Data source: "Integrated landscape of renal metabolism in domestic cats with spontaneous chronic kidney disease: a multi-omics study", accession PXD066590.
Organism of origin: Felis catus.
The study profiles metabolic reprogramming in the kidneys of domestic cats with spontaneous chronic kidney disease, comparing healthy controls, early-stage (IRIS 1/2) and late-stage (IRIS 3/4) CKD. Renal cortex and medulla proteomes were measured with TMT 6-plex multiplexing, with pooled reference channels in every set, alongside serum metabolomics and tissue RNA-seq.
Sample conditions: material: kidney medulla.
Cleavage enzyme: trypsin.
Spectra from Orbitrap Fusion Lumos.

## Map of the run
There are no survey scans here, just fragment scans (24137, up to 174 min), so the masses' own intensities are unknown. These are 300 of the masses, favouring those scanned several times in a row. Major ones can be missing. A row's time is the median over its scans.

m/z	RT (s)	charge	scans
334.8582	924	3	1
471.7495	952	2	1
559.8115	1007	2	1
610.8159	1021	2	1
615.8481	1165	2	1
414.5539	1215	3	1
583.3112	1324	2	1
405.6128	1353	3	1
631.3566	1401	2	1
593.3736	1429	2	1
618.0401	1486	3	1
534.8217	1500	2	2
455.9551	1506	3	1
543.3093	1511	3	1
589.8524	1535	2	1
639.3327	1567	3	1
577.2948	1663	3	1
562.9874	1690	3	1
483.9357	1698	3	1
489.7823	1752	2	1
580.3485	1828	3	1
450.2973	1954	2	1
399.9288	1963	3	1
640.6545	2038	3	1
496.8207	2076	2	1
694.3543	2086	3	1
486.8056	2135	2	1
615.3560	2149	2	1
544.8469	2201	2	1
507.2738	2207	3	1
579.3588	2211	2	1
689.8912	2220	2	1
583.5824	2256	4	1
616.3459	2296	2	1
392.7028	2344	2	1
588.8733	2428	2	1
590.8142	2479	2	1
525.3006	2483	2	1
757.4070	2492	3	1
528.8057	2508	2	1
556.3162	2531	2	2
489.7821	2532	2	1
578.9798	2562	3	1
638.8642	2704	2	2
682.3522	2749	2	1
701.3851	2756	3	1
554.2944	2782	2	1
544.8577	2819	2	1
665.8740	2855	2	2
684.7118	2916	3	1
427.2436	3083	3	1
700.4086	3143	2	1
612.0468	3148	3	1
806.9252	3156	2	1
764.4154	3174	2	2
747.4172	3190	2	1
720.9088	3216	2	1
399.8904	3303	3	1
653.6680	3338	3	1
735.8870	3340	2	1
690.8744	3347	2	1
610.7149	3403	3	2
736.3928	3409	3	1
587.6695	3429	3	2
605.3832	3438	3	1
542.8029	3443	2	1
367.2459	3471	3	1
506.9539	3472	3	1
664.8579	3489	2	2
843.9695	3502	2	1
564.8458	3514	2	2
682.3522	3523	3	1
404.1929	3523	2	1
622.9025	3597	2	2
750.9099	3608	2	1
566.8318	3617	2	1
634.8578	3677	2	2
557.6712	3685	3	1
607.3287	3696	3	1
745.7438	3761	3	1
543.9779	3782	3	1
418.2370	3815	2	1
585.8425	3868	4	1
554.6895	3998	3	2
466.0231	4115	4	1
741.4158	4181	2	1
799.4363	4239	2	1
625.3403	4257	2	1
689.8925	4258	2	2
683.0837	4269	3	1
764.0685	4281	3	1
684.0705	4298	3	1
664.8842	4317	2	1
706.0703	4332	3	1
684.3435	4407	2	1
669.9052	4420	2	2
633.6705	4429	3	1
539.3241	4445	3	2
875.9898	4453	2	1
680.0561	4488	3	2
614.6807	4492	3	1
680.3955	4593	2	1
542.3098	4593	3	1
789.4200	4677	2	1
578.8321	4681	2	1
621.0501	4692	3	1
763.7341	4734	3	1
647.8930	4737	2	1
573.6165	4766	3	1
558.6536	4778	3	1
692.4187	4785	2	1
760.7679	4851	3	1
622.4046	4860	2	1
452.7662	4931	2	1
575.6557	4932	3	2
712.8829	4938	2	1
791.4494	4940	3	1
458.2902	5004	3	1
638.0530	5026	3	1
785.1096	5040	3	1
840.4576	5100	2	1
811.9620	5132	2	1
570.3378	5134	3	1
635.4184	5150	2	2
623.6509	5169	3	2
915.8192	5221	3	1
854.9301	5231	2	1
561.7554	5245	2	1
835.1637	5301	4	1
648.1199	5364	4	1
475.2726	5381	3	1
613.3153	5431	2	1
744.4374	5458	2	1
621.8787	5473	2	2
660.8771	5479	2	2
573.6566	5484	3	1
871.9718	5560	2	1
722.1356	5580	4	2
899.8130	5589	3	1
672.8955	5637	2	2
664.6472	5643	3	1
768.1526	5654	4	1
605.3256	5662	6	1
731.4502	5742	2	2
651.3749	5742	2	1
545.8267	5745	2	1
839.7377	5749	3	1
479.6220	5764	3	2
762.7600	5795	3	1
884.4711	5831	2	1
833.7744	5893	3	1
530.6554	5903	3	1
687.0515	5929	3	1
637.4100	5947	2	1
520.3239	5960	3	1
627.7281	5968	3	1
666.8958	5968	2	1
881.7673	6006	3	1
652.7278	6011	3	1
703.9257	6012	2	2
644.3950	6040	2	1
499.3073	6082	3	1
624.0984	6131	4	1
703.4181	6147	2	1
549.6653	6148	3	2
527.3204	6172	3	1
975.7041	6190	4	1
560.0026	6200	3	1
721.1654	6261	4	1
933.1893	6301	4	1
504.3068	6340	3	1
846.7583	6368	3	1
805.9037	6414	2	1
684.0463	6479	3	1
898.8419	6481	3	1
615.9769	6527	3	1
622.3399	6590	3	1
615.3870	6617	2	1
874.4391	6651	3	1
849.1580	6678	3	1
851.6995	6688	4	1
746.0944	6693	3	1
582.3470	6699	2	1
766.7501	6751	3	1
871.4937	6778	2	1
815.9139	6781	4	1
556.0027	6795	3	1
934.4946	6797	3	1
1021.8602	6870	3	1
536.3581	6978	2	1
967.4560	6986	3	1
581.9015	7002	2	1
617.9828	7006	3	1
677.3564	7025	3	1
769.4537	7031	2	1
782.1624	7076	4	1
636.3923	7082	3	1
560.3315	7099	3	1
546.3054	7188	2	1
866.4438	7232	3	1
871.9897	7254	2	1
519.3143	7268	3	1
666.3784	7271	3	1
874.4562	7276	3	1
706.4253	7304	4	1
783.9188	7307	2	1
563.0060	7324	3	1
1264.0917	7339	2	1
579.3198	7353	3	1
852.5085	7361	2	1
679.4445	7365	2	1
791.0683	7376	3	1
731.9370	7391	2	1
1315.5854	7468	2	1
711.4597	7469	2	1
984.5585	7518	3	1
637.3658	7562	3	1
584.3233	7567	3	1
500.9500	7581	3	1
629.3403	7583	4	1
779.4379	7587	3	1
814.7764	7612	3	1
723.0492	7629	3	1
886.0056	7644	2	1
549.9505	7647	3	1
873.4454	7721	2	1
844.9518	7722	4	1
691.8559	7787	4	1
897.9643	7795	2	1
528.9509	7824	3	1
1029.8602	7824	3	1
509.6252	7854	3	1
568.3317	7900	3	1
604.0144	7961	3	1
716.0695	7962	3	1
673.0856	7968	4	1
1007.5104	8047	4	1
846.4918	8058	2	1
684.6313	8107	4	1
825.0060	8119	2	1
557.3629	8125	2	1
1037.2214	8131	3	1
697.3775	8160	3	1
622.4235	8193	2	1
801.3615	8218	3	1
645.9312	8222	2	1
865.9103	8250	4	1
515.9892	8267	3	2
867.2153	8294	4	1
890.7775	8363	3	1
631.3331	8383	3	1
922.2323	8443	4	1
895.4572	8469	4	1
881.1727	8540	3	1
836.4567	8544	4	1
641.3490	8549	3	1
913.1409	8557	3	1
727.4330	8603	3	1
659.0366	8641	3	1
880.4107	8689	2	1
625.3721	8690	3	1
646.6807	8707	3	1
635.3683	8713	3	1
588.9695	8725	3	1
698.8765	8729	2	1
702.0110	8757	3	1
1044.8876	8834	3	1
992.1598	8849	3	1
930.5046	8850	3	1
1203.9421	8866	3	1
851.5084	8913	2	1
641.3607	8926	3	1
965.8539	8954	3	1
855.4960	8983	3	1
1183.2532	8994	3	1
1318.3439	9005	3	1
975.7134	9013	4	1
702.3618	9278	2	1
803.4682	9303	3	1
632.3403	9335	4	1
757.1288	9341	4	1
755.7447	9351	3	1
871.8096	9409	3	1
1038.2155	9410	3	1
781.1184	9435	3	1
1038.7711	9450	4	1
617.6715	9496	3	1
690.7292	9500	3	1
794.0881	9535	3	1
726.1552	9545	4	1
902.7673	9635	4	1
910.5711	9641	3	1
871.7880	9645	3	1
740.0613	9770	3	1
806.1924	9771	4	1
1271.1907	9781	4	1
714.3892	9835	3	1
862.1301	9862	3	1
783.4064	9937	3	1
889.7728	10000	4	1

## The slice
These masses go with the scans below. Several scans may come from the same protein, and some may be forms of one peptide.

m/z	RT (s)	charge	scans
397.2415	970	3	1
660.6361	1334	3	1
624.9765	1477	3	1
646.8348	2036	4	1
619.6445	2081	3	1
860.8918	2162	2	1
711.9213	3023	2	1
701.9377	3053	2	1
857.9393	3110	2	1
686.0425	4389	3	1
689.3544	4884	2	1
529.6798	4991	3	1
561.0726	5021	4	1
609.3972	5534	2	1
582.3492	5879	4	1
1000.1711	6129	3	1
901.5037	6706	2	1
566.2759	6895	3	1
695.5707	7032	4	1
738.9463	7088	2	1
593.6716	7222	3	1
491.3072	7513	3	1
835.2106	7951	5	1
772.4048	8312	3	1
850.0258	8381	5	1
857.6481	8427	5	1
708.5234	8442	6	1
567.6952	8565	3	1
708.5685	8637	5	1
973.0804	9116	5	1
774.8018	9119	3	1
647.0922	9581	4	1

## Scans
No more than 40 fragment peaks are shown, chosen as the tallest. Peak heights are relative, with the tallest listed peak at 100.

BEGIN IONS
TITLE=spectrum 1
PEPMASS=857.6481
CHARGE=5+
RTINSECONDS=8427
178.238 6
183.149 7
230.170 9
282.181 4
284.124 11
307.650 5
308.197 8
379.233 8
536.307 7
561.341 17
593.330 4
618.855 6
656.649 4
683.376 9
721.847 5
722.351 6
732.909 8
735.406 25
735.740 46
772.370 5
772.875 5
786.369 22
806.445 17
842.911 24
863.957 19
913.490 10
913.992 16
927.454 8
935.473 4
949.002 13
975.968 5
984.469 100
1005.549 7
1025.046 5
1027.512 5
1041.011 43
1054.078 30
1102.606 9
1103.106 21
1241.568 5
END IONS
Peptide candidates: {"(+229.16)-SHC(+57.02)ISEVERDELPADLPPLAVDFVEDK(+229.16)EVC(+57.02)K(+229.16)": 0.99}
Annotation: 230.17 = intact tag | 282.18 = internal LPA | 284.12 = internal PAD | 307.65 = b3^2 | 308.20 = internal LPP | 379.23 = internal PPLA | 536.31 = y2 | 561.34 = y5^2 | 593.33 = internal PPLAVD | 618.86 = y6^2 | 656.65 = b15^3 | 683.38 = y7^2 | 721.85 = b10^2 | 722.35 = b10^2 13C | 732.91 = y8^2 | 735.41 = y15^3 | 735.74 = y15^3 13C | 786.37 = b11^2 | 806.45 = y9^2 | 842.91 = b12^2 | 863.96 = y10^2 | 913.49 = y11^2 | 913.99 = y11^2 13C | 949.00 = y12^2 | 984.47 = b15^2 | 1005.55 = y13^2 | 1041.01 = b16^2 | 1054.08 = y14^2 | 1102.61 = y15^2 | 1103.11 = y15^2 13C

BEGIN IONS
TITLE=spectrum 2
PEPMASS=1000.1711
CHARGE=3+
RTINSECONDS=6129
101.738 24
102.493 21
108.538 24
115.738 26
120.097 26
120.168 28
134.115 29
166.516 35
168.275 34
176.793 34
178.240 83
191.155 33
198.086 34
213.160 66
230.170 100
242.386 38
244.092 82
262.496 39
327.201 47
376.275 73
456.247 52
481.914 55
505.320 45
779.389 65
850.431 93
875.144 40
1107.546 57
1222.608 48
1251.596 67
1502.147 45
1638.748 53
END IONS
Peptide candidates: {"LVNEVTEFAK(+229.16)GC(+57.02)VADQSAANC(+57.02)EK(+229.16)": 0.99}
Annotation: 213.16 = b2 | 230.17 = intact tag | 244.09 = internal NE | 327.20 = b3 | 376.28 = y1 | 456.25 = b4 | 505.32 = y2 | 779.39 = y4 | 850.43 = y5 | 1107.55 = y16^2 | 1222.61 = y18^2 | 1251.60 = y9 | 1638.75 = y13

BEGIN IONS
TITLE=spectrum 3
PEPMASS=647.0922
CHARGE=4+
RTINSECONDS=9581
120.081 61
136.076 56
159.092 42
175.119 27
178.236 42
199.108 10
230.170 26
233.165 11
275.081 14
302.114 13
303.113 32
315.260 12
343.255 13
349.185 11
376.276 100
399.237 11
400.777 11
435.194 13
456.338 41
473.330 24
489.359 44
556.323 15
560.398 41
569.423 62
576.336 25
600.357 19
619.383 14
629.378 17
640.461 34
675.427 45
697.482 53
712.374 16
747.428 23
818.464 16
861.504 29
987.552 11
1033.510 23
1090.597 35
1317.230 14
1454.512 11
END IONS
Peptide candidates: {"(+229.16)-LLLAGYDDFNC(+57.02)NVWDALK(+229.16)": 0.99}
Annotation: 120.08 = imm. F | 136.08 = imm. Y | 159.09 = imm. W | 230.17 = intact tag | 275.08 = internal NC(+57.02) | 302.11 = internal WD | 315.26 = a1 | 343.26 = b1 | 376.28 = y1 | 456.34 = b2 | 489.36 = y2 | 560.40 = y3 | 569.42 = b3 | 640.46 = b4 | 675.43 = y4 | 697.48 = b5 | 861.50 = y5 | 1090.60 = b8

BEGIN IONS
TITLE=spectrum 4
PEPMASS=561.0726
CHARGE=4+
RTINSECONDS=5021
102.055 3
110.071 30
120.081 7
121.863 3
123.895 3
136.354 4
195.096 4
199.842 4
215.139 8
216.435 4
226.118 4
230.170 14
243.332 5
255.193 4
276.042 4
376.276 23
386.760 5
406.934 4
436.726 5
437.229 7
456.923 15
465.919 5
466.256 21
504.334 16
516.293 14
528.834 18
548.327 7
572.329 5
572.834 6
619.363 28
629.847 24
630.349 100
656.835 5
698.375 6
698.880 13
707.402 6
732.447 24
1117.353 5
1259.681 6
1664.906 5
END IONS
Peptide candidates: {"(+229.16)-K(+229.16)EAEDLDHLIDQK(+229.16)": 0.99}
Annotation: 102.06 = imm. E | 110.07 = imm. H | 230.17 = intact tag | 376.28 = y1 | 466.26 = b8^3 | 504.33 = y2 | 516.29 = b5^2 | 572.83 = b6^2 | 619.36 = y3 | 630.35 = b7^2 | 698.88 = b8^2 | 732.45 = y4 | 1259.68 = b7

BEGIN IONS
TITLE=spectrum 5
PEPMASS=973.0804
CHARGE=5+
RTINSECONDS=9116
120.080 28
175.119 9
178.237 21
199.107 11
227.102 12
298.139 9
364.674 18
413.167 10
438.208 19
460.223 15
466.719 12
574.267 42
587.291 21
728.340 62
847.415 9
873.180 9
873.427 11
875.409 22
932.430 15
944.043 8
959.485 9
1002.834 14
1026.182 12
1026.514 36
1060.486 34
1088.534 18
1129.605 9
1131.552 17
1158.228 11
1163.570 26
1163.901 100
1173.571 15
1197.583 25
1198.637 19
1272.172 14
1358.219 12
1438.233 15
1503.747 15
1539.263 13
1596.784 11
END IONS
Peptide candidates: {"(+229.16)-DDNPGFGQLVTPEADAMC(+57.02)TAFHENEQRFLGK(+229.16)YLYEIAR": 0.90}
Annotation: 120.08 = imm. F | 175.12 = y1 | 298.14 = internal PEA | 413.17 = internal PEAD | 460.22 = b2 | 574.27 = b3 | 728.34 = b5 | 847.42 = a6 | 875.41 = b6 | 932.43 = b7 | 1026.18 = y23^3 | 1026.51 = y23^3 13C | 1060.49 = b8 | 1129.61 = y16^2 | 1163.57 = y27^3 | 1163.90 = y27^3 13C | 1173.57 = b9

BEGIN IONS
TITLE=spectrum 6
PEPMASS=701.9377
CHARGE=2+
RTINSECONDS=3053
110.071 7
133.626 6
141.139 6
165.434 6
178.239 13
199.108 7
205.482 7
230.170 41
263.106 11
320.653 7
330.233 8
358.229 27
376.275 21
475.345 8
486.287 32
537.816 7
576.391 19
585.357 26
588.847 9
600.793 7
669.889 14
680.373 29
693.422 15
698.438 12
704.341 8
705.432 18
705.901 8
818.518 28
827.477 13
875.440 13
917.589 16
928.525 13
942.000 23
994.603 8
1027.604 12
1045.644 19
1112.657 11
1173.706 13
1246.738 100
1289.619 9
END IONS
Peptide candidates: {"(+229.16)-QQVLETVK(+229.16)": 0.99}
Annotation: 230.17 = intact tag | 330.23 = a1 | 358.23 = b1 | 376.28 = y1 | 475.35 = y2 | 486.29 = b2 | 576.39 = y3 | 585.36 = b3 | 693.42 = prec-NH3^2 | 698.44 = b4 | 705.43 = y4 | 818.52 = y5 | 827.48 = b5 | 917.59 = y6 | 928.53 = b6 | 1027.60 = b7 | 1045.64 = y7

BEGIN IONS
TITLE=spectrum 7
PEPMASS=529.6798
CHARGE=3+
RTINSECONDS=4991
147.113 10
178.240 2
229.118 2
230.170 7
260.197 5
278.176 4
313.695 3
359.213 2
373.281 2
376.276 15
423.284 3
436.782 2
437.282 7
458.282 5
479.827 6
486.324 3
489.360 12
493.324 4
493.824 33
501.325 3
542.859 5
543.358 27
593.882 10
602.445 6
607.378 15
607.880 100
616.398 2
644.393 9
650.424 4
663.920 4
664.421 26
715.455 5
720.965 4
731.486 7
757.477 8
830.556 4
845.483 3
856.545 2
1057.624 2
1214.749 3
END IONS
Peptide candidates: {"K(+229.16)QSALVELLK(+229.16)": 0.80, "(+229.16)-KQSALVELLK(+229.16)": 0.20}
Annotation, taking the likeliest candidate: 230.17 = intact tag | 278.18 = b3-H2O^2 | 313.70 = b4-H2O^2 | 376.28 = y1 | 486.32 = b2 | 489.36 = y2 | 602.45 = y3 | 616.40 = a4 | 644.39 = b4 | 731.49 = y4 | 757.48 = b5 | 830.56 = y5 | 856.55 = b6

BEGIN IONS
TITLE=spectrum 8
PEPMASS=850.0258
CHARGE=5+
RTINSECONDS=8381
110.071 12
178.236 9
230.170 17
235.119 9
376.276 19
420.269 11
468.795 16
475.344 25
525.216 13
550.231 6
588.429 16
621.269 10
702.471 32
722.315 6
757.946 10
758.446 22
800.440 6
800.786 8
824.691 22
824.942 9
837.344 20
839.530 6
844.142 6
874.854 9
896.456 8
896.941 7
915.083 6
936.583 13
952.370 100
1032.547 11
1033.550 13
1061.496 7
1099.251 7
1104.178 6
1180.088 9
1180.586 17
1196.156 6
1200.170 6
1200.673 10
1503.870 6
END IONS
Peptide candidates: {"(+229.16)-C(+57.02)C(+57.02)ATDDPPAC(+57.02)YAHVFDEFK(+229.16)PLVEEPHNLVK(+229.16)": 0.90}
Annotation: 110.07 = imm. H | 230.17 = intact tag | 235.12 = internal PH | 376.28 = y1 | 420.27 = y5^2 | 468.80 = y6^2 | 475.34 = y2 | 550.23 = b2 | 588.43 = y3 | 621.27 = b3 | 702.47 = y4 | 722.32 = b4 | 837.34 = b5 | 839.53 = y5 | 874.85 = b13^2 | 915.08 = b19^3 | 936.58 = y6 | 952.37 = b6 | 1104.18 = b24^3 | 1200.17 = y16^2 | 1200.67 = y16^2 13C | 1503.87 = y11

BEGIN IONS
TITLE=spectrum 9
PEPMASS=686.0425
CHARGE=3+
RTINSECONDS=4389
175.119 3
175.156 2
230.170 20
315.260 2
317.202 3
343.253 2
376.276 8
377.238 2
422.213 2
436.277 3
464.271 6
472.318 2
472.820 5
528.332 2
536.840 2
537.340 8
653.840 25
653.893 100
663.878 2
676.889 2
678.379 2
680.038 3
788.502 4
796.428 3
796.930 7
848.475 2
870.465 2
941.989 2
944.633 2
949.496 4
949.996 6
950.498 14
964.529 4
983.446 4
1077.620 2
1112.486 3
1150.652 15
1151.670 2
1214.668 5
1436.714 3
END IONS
Peptide candidates: {"(+229.16)-SFPC(+57.02)FDEPNK(+229.16)K(+229.16)": 0.99}
Annotation: 230.17 = intact tag | 317.20 = b1 | 376.28 = y1 | 436.28 = a2 | 464.27 = b2 | 472.82 = y4^2 | 528.33 = y5-H2O^2 | 537.34 = y5^2 | 680.04 = prec-H2O^3 | 796.93 = y9^2 | 870.47 = y10^2 | 944.63 = y4 | 983.45 = b6 | 1112.49 = b7

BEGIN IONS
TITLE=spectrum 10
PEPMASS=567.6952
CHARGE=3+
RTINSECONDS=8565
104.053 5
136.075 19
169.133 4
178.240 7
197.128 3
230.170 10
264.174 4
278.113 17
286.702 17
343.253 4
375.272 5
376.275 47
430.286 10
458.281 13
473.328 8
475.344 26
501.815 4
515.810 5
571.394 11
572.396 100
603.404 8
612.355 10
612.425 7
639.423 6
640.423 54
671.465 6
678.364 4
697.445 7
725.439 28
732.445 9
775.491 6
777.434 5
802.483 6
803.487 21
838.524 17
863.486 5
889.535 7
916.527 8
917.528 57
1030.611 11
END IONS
Peptide candidates: {"(+229.16)-LSPIYNLVPVK(+229.16)": 0.99}
Annotation: 136.08 = imm. Y | 169.13 = internal VP-CO | 197.13 = internal VP | 230.17 = intact tag | 278.11 = internal YN | 286.70 = y3^2 | 343.25 = b1 | 376.28 = y1 | 430.29 = b2 | 475.34 = y2 | 572.40 = y3 | 612.43 = a4 | 640.42 = b4 | 671.47 = y4 | 775.49 = a5 | 803.49 = b5 | 889.54 = a6 | 917.53 = b6 | 1030.61 = b7

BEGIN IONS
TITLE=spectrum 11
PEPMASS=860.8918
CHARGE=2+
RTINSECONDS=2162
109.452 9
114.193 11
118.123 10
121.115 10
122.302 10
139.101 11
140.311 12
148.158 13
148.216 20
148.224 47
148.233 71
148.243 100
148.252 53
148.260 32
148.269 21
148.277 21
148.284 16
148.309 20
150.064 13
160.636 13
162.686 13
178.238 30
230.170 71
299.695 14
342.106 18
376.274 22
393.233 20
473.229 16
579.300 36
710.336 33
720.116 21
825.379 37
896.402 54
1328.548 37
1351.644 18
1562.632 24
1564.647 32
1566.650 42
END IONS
Peptide candidates: {"(+229.16)-YGEMADC(+57.02)C(+57.02)EK(+229.16)": 0.99}
Annotation: 230.17 = intact tag | 376.27 = y1 | 393.23 = b1 | 579.30 = b3 | 710.34 = b4 | 825.38 = y4 | 896.40 = b6 | 1328.55 = y9

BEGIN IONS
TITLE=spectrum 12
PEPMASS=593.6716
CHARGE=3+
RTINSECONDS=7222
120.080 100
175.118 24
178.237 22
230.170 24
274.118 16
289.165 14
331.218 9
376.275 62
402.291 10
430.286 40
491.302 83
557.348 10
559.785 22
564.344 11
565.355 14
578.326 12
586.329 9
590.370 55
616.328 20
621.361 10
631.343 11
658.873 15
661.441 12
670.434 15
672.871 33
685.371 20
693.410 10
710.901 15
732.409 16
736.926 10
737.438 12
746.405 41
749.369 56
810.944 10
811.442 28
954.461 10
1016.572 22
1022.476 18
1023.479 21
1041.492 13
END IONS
Peptide candidates: {"(+229.16)-EFTRPEEIIFLR": 0.99}
Annotation: 120.08 = imm. F | 175.12 = y1 | 230.17 = intact tag | 331.22 = y5^2 | 559.79 = b7^2 | 578.33 = y9-NH3^2 | 616.33 = b8^2 | 661.44 = y5 | 672.87 = b9^2 | 710.90 = y11^2 | 746.41 = b10^2 | 1016.57 = y8

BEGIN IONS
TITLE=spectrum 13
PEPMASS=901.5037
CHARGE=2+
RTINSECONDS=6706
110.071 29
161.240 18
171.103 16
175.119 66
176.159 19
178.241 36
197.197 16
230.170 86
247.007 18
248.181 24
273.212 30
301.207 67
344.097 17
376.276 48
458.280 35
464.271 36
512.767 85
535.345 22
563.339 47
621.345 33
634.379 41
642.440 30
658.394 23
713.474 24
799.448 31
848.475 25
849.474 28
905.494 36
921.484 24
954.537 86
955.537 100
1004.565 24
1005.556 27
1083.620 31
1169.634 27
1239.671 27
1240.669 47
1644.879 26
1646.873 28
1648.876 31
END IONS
Peptide candidates: {"(+229.16)-AYVAVDGVPQGVLER": 0.99}
Annotation: 175.12 = y1 | 230.17 = intact tag | 273.21 = a1 | 301.21 = b1 | 464.27 = b2 | 535.35 = a3 | 563.34 = b3 | 634.38 = b4 | 848.48 = b6 | 905.49 = b7 | 954.54 = y9 | 955.54 = y9 13C | 1004.57 = b8 | 1239.67 = y12

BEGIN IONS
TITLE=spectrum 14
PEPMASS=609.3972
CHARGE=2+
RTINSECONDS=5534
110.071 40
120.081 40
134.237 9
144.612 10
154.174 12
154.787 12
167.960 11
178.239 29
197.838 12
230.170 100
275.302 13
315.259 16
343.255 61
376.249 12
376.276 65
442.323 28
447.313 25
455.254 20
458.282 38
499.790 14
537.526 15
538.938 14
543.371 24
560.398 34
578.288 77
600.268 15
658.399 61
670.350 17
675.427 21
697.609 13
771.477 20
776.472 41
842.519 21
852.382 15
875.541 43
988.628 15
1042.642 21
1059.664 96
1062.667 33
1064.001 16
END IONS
Peptide candidates: {"(+229.16)-LVTDLAK(+229.16)": 0.99}
Annotation: 230.17 = intact tag | 315.26 = a1 | 343.26 = b1 | 376.28 = y1 | 442.32 = b2 | 447.31 = y2 | 543.37 = b3 | 560.40 = y3 | 658.40 = b4 | 675.43 = y4 | 771.48 = b5 | 776.47 = y5 | 842.52 = b6 | 875.54 = y6

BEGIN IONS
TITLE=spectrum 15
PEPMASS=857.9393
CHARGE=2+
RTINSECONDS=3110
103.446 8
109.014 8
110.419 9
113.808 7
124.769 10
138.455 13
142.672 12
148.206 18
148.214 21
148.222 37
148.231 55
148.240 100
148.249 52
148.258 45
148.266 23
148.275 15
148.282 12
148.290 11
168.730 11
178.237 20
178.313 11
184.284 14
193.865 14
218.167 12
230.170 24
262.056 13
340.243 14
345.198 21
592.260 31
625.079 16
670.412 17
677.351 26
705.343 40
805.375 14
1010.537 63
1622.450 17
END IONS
Peptide candidates: {"(+229.16)-DC(+57.02)SLPYASESK(+229.16)": 0.90}
Annotation: 230.17 = intact tag | 345.20 = b1 | 592.26 = b3 | 677.35 = a4 | 705.34 = b4 | 1010.54 = y7

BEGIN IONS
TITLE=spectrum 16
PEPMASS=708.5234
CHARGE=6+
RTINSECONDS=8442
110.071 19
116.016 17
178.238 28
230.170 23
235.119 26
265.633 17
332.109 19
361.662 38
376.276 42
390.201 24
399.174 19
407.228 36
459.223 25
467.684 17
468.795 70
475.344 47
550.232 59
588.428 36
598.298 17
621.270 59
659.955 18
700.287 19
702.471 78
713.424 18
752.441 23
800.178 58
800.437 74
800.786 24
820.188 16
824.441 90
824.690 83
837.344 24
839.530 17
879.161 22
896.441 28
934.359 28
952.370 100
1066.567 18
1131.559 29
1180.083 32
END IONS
The same neutral mass as scan 8, at another charge. Recurring here: scan 8's b5, b6, y1, y2, y3, y4, y5 and y6^2.
Peptide candidates: {"(+229.16)-C(+57.02)C(+57.02)ATDDPPAC(+57.02)YAHVFDEFK(+229.16)PLVEEPHNLVK(+229.16)": 0.99}
Annotation: 110.07 = imm. H | 230.17 = intact tag | 235.12 = internal PH | 332.11 = internal TDD | 376.28 = y1 | 390.20 = b1 | 468.80 = y6^2 | 475.34 = y2 | 550.23 = b2 | 588.43 = y3 | 621.27 = b3 | 700.29 = internal PAC(+57.02)YAH | 702.47 = y4 | 752.44 = y11^2 | 837.34 = b5 | 839.53 = y5 | 879.16 = y18^3 | 934.36 = b6-H2O | 952.37 = b6 | 1066.57 = y23^3

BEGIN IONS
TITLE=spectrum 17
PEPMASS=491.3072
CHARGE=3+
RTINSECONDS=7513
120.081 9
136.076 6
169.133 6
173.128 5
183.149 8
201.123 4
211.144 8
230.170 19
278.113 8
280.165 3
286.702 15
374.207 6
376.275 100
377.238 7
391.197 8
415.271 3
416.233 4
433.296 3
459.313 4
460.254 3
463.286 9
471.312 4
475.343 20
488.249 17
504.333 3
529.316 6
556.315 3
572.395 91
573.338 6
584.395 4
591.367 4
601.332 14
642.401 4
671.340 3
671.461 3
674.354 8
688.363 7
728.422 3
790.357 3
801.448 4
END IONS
Compared with scan 10, the neutral mass is about 229.16 Da lighter. Recurring here: scan 10's y1, y2, y3, y3^2 and y4. Shifted by that mass: scan 10's b2 to 201.12, b6 to 688.36, b7 to 801.45.
Peptide candidates: {"LSPIYNLVPVK(+229.16)": 0.99}
Annotation: 136.08 = imm. Y | 173.13 = a2 | 183.15 = internal PI-CO | 201.12 = b2 | 211.14 = internal PI | 230.17 = intact tag | 278.11 = internal YN | 280.17 = b3-H2O | 286.70 = y3^2 | 374.21 = internal PIY | 376.28 = y1 | 391.20 = internal IYN | 475.34 = y2 | 488.25 = internal PIYN | 556.32 = b5-H2O | 572.40 = y3 | 601.33 = internal PIYNL | 671.34 = b6-NH3 | 671.46 = y4 | 688.36 = b6 | 801.45 = b7

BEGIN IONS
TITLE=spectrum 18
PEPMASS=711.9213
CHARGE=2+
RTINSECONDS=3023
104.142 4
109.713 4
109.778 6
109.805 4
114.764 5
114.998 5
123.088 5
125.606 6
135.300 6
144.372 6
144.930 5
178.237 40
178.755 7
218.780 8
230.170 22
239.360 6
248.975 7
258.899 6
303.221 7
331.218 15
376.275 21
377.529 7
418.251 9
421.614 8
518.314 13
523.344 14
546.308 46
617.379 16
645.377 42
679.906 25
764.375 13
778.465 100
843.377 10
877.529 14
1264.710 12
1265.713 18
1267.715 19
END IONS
Peptide candidates: {"(+229.16)-TSQVPSAFK(+229.16)": 0.99}
Annotation: 230.17 = intact tag | 303.22 = a1 | 331.22 = b1 | 376.28 = y1 | 418.25 = b2 | 518.31 = a3 | 523.34 = y2 | 546.31 = b3 | 617.38 = a4 | 645.38 = b4 | 778.47 = y5 | 877.53 = y6

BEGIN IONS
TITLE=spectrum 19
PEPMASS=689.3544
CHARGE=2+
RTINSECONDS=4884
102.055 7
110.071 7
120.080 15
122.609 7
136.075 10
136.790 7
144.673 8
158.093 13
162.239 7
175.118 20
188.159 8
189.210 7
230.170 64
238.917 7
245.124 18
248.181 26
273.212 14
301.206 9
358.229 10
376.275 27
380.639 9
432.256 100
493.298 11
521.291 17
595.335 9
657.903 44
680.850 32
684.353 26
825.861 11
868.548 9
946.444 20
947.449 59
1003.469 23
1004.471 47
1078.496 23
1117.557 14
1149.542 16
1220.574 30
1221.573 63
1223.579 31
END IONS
Peptide candidates: {"(+229.16)-AGYYFDGISR": 0.99}
Annotation: 120.08 = imm. F | 136.08 = imm. Y | 158.09 = y1-NH3 | 175.12 = y1 | 230.17 = intact tag | 245.12 = y2-NH3 | 273.21 = a1 | 301.21 = b1 | 358.23 = b2 | 432.26 = y4 | 493.30 = a3 | 521.29 = b3 | 684.35 = b4 | 946.44 = b6 | 1003.47 = b7

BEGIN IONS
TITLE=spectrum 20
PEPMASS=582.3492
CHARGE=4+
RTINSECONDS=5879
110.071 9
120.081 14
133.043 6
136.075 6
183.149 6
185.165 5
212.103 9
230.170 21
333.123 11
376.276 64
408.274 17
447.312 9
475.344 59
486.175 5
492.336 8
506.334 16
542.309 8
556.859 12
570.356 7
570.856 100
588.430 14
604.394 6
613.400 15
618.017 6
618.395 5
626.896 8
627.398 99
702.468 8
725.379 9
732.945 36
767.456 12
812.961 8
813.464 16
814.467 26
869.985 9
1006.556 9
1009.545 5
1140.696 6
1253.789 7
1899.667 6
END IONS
Peptide candidates: {"(+229.16)-EVK(+229.16)PVELPNC(+57.02)NLVK(+229.16)": 0.99}
Annotation: 133.04 = imm. C(cam) | 212.10 = internal PN | 230.17 = intact tag | 376.28 = y1 | 408.27 = b3^2 | 475.34 = y2 | 486.18 = internal PNC(+57.02)N | 506.33 = b5^2 | 570.86 = b6^2 | 588.43 = y3 | 618.40 = b7-H2O^2 | 627.40 = b7^2 | 702.47 = y4 | 732.95 = b9^2 | 812.96 = b10^2 | 869.99 = b11^2 | 1140.70 = b6 | 1253.79 = b7

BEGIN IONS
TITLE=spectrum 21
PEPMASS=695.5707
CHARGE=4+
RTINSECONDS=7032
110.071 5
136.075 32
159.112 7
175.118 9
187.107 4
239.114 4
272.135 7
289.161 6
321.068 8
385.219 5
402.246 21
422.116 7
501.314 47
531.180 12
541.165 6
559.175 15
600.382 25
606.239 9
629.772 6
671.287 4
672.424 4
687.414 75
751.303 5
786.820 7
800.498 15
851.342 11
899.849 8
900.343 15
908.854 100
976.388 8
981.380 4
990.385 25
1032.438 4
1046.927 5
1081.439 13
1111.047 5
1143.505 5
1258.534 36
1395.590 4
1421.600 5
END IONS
Peptide candidates: {"C(+57.02)C(+57.02)THPEAERLSC(+57.02)AEDYLSVVLNR": 0.99}
Annotation: 110.07 = imm. H | 136.08 = imm. Y | 159.11 = internal SV-CO | 175.12 = y1 | 187.11 = internal SV | 239.11 = internal TH | 272.14 = y2-NH3 | 289.16 = y2 | 321.07 = b2 | 385.22 = y3-NH3 | 402.25 = y3 | 422.12 = b3 | 501.31 = y4 | 531.18 = a4 | 541.17 = b4-H2O | 559.18 = b4 | 600.38 = y5 | 606.24 = b15^3 | 671.29 = b11^2 | 687.41 = y6 | 751.30 = b12^2 | 786.82 = b13^2 | 800.50 = y7 | 851.34 = b14^2 | 899.85 = b15-H2O^2 | 900.34 = b15-NH3^2 | 908.85 = b15^2 | 981.38 = b16-H2O^2 | 990.39 = b16^2 | 1046.93 = b17^2 | 1081.44 = b18-H2O^2 | 1111.05 = y19^2

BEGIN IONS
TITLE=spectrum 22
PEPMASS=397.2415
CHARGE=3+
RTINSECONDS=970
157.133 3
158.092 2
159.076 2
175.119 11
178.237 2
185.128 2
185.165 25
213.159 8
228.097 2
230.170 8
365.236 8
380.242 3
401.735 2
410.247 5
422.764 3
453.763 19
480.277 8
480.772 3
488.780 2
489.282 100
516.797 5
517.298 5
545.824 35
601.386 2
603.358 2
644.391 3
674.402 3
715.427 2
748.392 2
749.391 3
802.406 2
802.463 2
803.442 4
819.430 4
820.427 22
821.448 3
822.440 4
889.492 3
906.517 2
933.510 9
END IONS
Peptide candidates: {"VLASSAK(+229.16)ER": 0.99}
Annotation: 157.13 = internal LA-CO | 158.09 = y1-NH3 | 159.08 = internal AS | 175.12 = y1 | 185.13 = internal LA | 185.17 = a2 | 213.16 = b2 | 230.17 = intact tag | 401.74 = y5-NH3^2 | 410.25 = y5^2 | 453.76 = y6^2 | 480.28 = y7-H2O^2 | 480.77 = y7-NH3^2 | 489.28 = y7^2 | 545.82 = y8^2 | 644.39 = y3-NH3 | 715.43 = y4-NH3 | 802.46 = y5-NH3 | 889.49 = y6-NH3 | 906.52 = y6

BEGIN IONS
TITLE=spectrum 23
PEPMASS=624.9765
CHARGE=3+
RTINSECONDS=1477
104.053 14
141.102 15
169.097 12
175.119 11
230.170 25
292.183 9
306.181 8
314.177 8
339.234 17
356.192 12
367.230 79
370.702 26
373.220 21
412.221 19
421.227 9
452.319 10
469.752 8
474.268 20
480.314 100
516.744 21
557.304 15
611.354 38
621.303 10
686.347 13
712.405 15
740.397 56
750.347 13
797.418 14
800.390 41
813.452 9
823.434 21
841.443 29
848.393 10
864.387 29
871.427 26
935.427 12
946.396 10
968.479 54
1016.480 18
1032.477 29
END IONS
Peptide candidates: {"(+229.16)-HLMETPANEM(+15.99)TPTR": 0.99}
Annotation: 104.05 = imm. M | 141.10 = internal PA-CO | 169.10 = internal PA | 175.12 = y1 | 230.17 = intact tag | 306.18 = b3^2 | 339.23 = a1 | 356.19 = y3-NH3 | 367.23 = b1 | 370.70 = b4^2 | 373.22 = y3 | 412.22 = b5-H2O^2 | 421.23 = b5^2 | 452.32 = a2 | 469.75 = b6^2 | 474.27 = y4 | 480.31 = b2 | 516.74 = y9^2 | 557.30 = y5-CH4SO | 611.35 = b3 | 621.30 = y5 | 686.35 = y6-CH4SO | 712.41 = a4 | 740.40 = b4 | 750.35 = y6 | 800.39 = y7-CH4SO | 813.45 = a5 | 823.43 = b5-H2O | 841.44 = b5 | 864.39 = y7 | 871.43 = y8-CH4SO | 935.43 = y8 | 968.48 = y9-CH4SO | 1032.48 = y9

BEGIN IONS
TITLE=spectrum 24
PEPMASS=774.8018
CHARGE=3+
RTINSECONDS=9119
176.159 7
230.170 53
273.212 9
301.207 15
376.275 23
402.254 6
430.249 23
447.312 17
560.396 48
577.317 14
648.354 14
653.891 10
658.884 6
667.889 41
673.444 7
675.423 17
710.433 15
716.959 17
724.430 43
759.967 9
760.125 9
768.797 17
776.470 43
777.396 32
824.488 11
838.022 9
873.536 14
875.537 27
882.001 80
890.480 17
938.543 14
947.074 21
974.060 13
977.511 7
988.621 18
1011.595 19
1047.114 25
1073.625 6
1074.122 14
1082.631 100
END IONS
Relative to scan 14, this peptide measures about 1104.60 Da heavier. Shared peaks include that scan's y1, y2, y3, y4, y5 and y6.
Peptide candidates: {"(+229.16)-AEFAEISK(+229.16)LVTDLAK(+229.16)": 0.99}
Annotation: 230.17 = intact tag | 273.21 = a1 | 301.21 = b1 | 376.28 = y1 | 402.25 = a2 | 430.25 = b2 | 447.31 = y2 | 560.40 = y3 | 577.32 = b3 | 648.35 = b4 | 658.88 = b8-H2O^2 | 667.89 = b8^2 | 673.44 = y8^2 | 675.42 = y4 | 716.96 = y9^2 | 724.43 = b9^2 | 768.80 = prec-H2O^3 | 776.47 = y5 | 777.40 = b5 | 824.49 = b11^2 | 838.02 = y11^2 | 873.54 = y12^2 | 875.54 = y6 | 882.00 = b12^2 | 890.48 = b6 | 938.54 = b13^2 | 947.07 = y13^2 | 974.06 = b14^2 | 977.51 = b7 | 988.62 = y7 | 1011.60 = y14^2

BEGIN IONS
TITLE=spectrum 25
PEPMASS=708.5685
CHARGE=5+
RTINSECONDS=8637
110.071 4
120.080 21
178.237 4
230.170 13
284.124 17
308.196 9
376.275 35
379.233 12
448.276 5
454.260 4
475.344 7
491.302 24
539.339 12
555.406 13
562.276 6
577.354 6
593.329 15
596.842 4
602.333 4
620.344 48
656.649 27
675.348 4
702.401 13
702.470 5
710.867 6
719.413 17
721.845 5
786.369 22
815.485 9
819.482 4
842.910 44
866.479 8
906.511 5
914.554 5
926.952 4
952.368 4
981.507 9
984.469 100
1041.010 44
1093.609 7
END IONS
Against scan 1, the neutral mass is about 745.40 Da lighter. Recurring here: that scan's b10^2, b11^2, b12^2, b15^2, b15^3 and b16^2.
Peptide candidates: {"(+229.16)-SHC(+57.02)ISEVERDELPADLPPLAVDFVEDK(+229.16)": 0.99}
Annotation: 110.07 = imm. H | 120.08 = imm. F | 230.17 = intact tag | 284.12 = internal PAD | 308.20 = internal LPP | 376.28 = y1 | 379.23 = internal PPLA | 454.26 = b2 | 491.30 = y2 | 562.28 = b12^3 | 593.33 = internal PPLAVD | 602.33 = y3-H2O | 620.34 = y3 | 656.65 = b15^3 | 719.41 = y4 | 721.85 = b10^2 | 786.37 = b11^2 | 842.91 = b12^2 | 866.48 = y5 | 926.95 = b14^2 | 981.51 = y6 | 984.47 = b15^2 | 1041.01 = b16^2

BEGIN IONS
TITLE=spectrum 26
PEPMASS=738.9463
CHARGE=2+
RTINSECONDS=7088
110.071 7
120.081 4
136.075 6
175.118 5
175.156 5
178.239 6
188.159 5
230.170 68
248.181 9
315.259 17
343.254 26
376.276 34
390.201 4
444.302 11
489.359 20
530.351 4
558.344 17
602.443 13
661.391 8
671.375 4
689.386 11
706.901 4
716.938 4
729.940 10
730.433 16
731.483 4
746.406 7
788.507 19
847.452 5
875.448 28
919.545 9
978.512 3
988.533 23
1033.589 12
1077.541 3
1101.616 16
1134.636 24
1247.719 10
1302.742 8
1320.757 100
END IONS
Peptide candidates: {"(+229.16)-AAVSMAEVLK(+229.16)": 0.65, "other": 0.35}
Annotation: 230.17 = intact tag | 376.28 = y1 | 489.36 = y2 | 530.35 = a4 | 558.34 = b4 | 661.39 = a5 | 671.38 = b5-H2O | 689.39 = b5 | 729.94 = prec-H2O^2 | 730.43 = prec-NH3^2 | 788.51 = y5 | 919.55 = y6 | 988.53 = b8 | 1101.62 = b9

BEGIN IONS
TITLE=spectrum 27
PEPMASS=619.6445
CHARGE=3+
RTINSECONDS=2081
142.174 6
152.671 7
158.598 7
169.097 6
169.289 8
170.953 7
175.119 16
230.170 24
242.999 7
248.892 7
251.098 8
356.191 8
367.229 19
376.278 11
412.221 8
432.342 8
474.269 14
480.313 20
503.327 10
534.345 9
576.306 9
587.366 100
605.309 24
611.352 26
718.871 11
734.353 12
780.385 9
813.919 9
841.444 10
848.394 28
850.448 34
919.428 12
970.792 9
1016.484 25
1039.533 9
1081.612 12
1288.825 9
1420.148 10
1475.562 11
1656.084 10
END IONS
Compared with scan 23, this peptide measures about 16.00 Da lighter. Recurring here: scan 23's b1, b2, b3, b5, y1 and y4. Moved by the same mass: scan 23's y5 to 605.31, y6 to 734.35, y7 to 848.39, y8 to 919.43, y9 to 1016.48.
Peptide candidates: {"(+229.16)-HLMETPANEMTPTR": 0.99}
Annotation: 175.12 = y1 | 230.17 = intact tag | 356.19 = y3-NH3 | 367.23 = b1 | 412.22 = b5-H2O^2 | 474.27 = y4 | 480.31 = b2 | 605.31 = y5 | 611.35 = b3 | 734.35 = y6 | 841.44 = b5 | 848.39 = y7 | 919.43 = y8 | 1016.48 = y9

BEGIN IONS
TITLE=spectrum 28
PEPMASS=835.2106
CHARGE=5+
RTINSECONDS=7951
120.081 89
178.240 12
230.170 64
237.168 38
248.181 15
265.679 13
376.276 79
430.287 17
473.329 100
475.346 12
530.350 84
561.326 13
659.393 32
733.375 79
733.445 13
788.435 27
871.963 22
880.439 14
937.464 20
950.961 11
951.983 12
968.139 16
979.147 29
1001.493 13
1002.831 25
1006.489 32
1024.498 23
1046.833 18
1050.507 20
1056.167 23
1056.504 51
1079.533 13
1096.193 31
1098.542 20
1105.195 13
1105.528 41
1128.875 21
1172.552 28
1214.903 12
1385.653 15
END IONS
Peptide candidates: {"(+229.16)-TVMGDFGSFVDK(+229.16)C(+57.02)C(+57.02)AAEDK(+229.16)EAC(+57.02)FAEEGPK(+229.16)": 0.99}
Annotation: 120.08 = imm. F | 230.17 = intact tag | 237.17 = y2^2 | 265.68 = y3^2 | 376.28 = y1 | 430.29 = b2 | 473.33 = y2 | 530.35 = y3 | 561.33 = b3 | 659.39 = y4 | 733.38 = b5 | 788.44 = y5 | 871.96 = b12^2 | 880.44 = b6 | 937.46 = b7 | 951.98 = b13^2 | 968.14 = y19^3 | 979.15 = b20^3 | 1002.83 = b21^3 | 1006.49 = b8-H2O | 1024.50 = b8 | 1056.17 = b22^3 | 1056.50 = b22^3 13C | 1105.20 = b23^3 | 1105.53 = b23^3 13C | 1128.88 = b24^3 | 1214.90 = b26^3 | 1385.65 = b11

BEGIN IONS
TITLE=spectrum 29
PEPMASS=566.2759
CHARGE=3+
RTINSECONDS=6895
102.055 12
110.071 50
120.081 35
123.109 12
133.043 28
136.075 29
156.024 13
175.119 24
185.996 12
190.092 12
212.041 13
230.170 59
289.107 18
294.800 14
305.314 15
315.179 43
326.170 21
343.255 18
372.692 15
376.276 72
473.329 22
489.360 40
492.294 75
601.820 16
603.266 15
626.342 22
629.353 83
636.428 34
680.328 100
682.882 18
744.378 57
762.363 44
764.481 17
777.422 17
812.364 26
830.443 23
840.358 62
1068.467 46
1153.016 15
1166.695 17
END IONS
Peptide candidates: {"(+229.16)-MGFDC(+57.02)IDHGFLR": 0.99}
Annotation: 110.07 = imm. H | 120.08 = imm. F | 133.04 = imm. C(cam) | 175.12 = y1 | 230.17 = intact tag | 315.18 = y5^2 | 372.69 = y6^2 | 492.29 = y4 | 603.27 = b8^2 | 629.35 = y5 | 680.33 = b4 | 744.38 = y6 | 812.36 = a5 | 840.36 = b5 | 1068.47 = b7

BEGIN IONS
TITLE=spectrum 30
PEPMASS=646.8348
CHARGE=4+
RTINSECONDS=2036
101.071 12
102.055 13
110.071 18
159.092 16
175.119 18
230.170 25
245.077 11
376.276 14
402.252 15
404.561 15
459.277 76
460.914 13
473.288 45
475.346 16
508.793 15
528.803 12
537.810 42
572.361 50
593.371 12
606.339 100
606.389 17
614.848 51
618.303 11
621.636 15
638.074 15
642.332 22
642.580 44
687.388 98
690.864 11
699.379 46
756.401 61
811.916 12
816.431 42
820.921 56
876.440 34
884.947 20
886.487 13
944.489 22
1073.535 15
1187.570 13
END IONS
Peptide candidates: {"(+229.16)-TAGIDEQENWHEGK(+229.16)ENIR": 0.99}
Annotation: 101.07 = imm. Q | 102.06 = imm. E | 110.07 = imm. H | 159.09 = imm. W | 175.12 = y1 | 230.17 = intact tag | 245.08 = internal DE | 402.25 = b2 | 404.56 = y8^3 | 459.28 = b3 | 473.29 = y6^2 | 528.80 = y7-H2O^2 | 537.81 = y7^2 | 572.36 = b4 | 606.34 = y8^2 | 642.33 = prec-H2O^4 | 642.58 = prec-NH3^4 | 687.39 = b5 | 690.86 = y9-NH3^2 | 699.38 = y9^2 | 756.40 = y10^2 | 811.92 = y11-H2O^2 | 816.43 = b6 | 820.92 = y11^2 | 876.44 = y12-NH3^2 | 884.95 = y12^2 | 944.49 = b7 | 1073.54 = b8 | 1187.57 = b9

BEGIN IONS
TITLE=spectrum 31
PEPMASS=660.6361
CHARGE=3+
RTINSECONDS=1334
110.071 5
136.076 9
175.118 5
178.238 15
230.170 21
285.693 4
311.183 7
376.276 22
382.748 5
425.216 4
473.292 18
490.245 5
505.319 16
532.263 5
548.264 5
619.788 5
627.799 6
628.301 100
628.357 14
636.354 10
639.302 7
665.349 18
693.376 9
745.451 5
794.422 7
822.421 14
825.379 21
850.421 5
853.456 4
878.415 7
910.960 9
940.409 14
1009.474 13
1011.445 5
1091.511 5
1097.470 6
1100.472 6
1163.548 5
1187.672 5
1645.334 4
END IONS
Peptide candidates: {"DK(+229.16)YGEM(+15.99)ADC(+57.02)C(+57.02)EK(+229.16)": 0.99}
Annotation: 136.08 = imm. Y | 230.17 = intact tag | 376.28 = y1 | 473.29 = b2 | 505.32 = y2 | 636.35 = b3 | 639.30 = prec-CH4SO^3 | 665.35 = y3 | 693.38 = b4 | 794.42 = a5 | 822.42 = b5 | 825.38 = y4 | 940.41 = y5 | 1011.45 = y6

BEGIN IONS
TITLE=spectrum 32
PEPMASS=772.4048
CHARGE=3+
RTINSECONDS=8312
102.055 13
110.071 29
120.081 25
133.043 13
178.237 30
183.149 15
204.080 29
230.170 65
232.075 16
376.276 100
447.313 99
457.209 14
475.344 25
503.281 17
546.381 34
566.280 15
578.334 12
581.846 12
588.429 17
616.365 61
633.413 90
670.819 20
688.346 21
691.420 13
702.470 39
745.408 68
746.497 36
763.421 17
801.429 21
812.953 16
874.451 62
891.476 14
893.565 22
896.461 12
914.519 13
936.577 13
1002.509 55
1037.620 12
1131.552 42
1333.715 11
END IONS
Peptide candidates: {"(+229.16)-SWIEEQEM(+15.99)GSFLSVAK(+229.16)": 0.99}
Annotation: 102.06 = imm. E | 120.08 = imm. F | 230.17 = intact tag | 376.28 = y1 | 447.31 = y2 | 503.28 = b2 | 546.38 = y3 | 616.37 = b3 | 633.41 = y4 | 745.41 = b4 | 746.50 = y5 | 874.45 = b5 | 893.57 = y6 | 1002.51 = b6 | 1037.62 = y8 | 1131.55 = b7

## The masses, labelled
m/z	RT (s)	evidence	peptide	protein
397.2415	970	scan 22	VLASSAK(+229.16)ER	ALB
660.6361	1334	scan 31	DK(+229.16)YGEM(+15.99)ADC(+57.02)C(+57.02)EK(+229.16)	ALB
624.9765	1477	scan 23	(+229.16)-HLMETPANEM(+15.99)TPTR	LAP3
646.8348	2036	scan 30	(+229.16)-TAGIDEQENWHEGK(+229.16)ENIR	LAP3
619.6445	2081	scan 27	(+229.16)-HLMETPANEMTPTR	LAP3
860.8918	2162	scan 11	(+229.16)-YGEMADC(+57.02)C(+57.02)EK(+229.16)	ALB
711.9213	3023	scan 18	(+229.16)-TSQVPSAFK(+229.16)	Complement component C9 (A0ABI8A5A3)
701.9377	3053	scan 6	(+229.16)-QQVLETVK(+229.16)	ENPEP
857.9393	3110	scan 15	(+229.16)-DC(+57.02)SLPYASESK(+229.16)	FBLN1
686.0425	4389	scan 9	(+229.16)-SFPC(+57.02)FDEPNK(+229.16)K(+229.16)	ENPEP
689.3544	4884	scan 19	(+229.16)-AGYYFDGISR	FBLN1
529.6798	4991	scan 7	K(+229.16)QSALVELLK(+229.16) (site uncertain)	ALB
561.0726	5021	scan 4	(+229.16)-K(+229.16)EAEDLDHLIDQK(+229.16)	LAMC1
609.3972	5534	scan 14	(+229.16)-LVTDLAK(+229.16)	ALB
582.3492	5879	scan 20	(+229.16)-EVK(+229.16)PVELPNC(+57.02)NLVK(+229.16)	PON1
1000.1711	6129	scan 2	LVNEVTEFAK(+229.16)GC(+57.02)VADQSAANC(+57.02)EK(+229.16)	ALB
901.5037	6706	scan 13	(+229.16)-AYVAVDGVPQGVLER	GLB1
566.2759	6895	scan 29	(+229.16)-MGFDC(+57.02)IDHGFLR	ACOX2
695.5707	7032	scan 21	C(+57.02)C(+57.02)THPEAERLSC(+57.02)AEDYLSVVLNR	ALB
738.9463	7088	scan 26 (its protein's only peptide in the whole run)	(+229.16)-AAVSMAEVLK(+229.16) (uncertain)	MROH8, if the peptide is right (rests on one peptide)
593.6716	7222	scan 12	(+229.16)-EFTRPEEIIFLR	FBLN1
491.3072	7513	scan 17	LSPIYNLVPVK(+229.16)	Complement component C9 (A0ABI8A5A3)
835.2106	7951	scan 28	(+229.16)-TVMGDFGSFVDK(+229.16)C(+57.02)C(+57.02)AAEDK(+229.16)EAC(+57.02)FAEEGPK(+229.16)	ALB
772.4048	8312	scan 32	(+229.16)-SWIEEQEM(+15.99)GSFLSVAK(+229.16)	LAP3
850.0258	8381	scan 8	(+229.16)-C(+57.02)C(+57.02)ATDDPPAC(+57.02)YAHVFDEFK(+229.16)PLVEEPHNLVK(+229.16)	ALB
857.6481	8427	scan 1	(+229.16)-SHC(+57.02)ISEVERDELPADLPPLAVDFVEDK(+229.16)EVC(+57.02)K(+229.16)	ALB
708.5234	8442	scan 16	(+229.16)-C(+57.02)C(+57.02)ATDDPPAC(+57.02)YAHVFDEFK(+229.16)PLVEEPHNLVK(+229.16)	ALB
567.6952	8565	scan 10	(+229.16)-LSPIYNLVPVK(+229.16)	Complement component C9 (A0ABI8A5A3)
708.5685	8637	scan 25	(+229.16)-SHC(+57.02)ISEVERDELPADLPPLAVDFVEDK(+229.16)	ALB
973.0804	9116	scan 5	(+229.16)-DDNPGFGQLVTPEADAMC(+57.02)TAFHENEQRFLGK(+229.16)YLYEIAR	ALB
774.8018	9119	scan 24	(+229.16)-AEFAEISK(+229.16)LVTDLAK(+229.16)	ALB
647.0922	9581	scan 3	(+229.16)-LLLAGYDDFNC(+57.02)NVWDALK(+229.16)	GNB1

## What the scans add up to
- Scans 1, 2, 5, 7, 8, 11, 14, 16, 21, 22, 24, 25, 28 and 31: 13 peptides of Albumin (ALB, P49064). These scans cover residues 66-88, 106-117, 131-168, 213-221, 250-264, 311-341, 384-413, 461-483, 549-558 and 570-598 of its 608 residues.
- Scans 6 and 9: 2 peptides of Aminopeptidase (ENPEP, A0ABI7YXB6). These scans cover residues 225-235 and 921-928 of its 952 residues.
- Scans 10, 17 and 18: 2 peptides of Complement component C9 (C9, A0ABI8A5A3). These scans cover residues 478-488 and 552-560 of its 562 residues.
- Scans 12, 15 and 19: 3 peptides of Fibulin-1 (FBLN1, A0ABI7Y0U6). These scans cover residues 48-58, 388-397 and 610-621 of its 705 residues.
- Scans 23, 27, 30 and 32: 3 peptides of Cytosol aminopeptidase (LAP3, A0ABI7ZFA4). These scans cover residues 105-122, 201-214 and 238-253 of its 519 residues.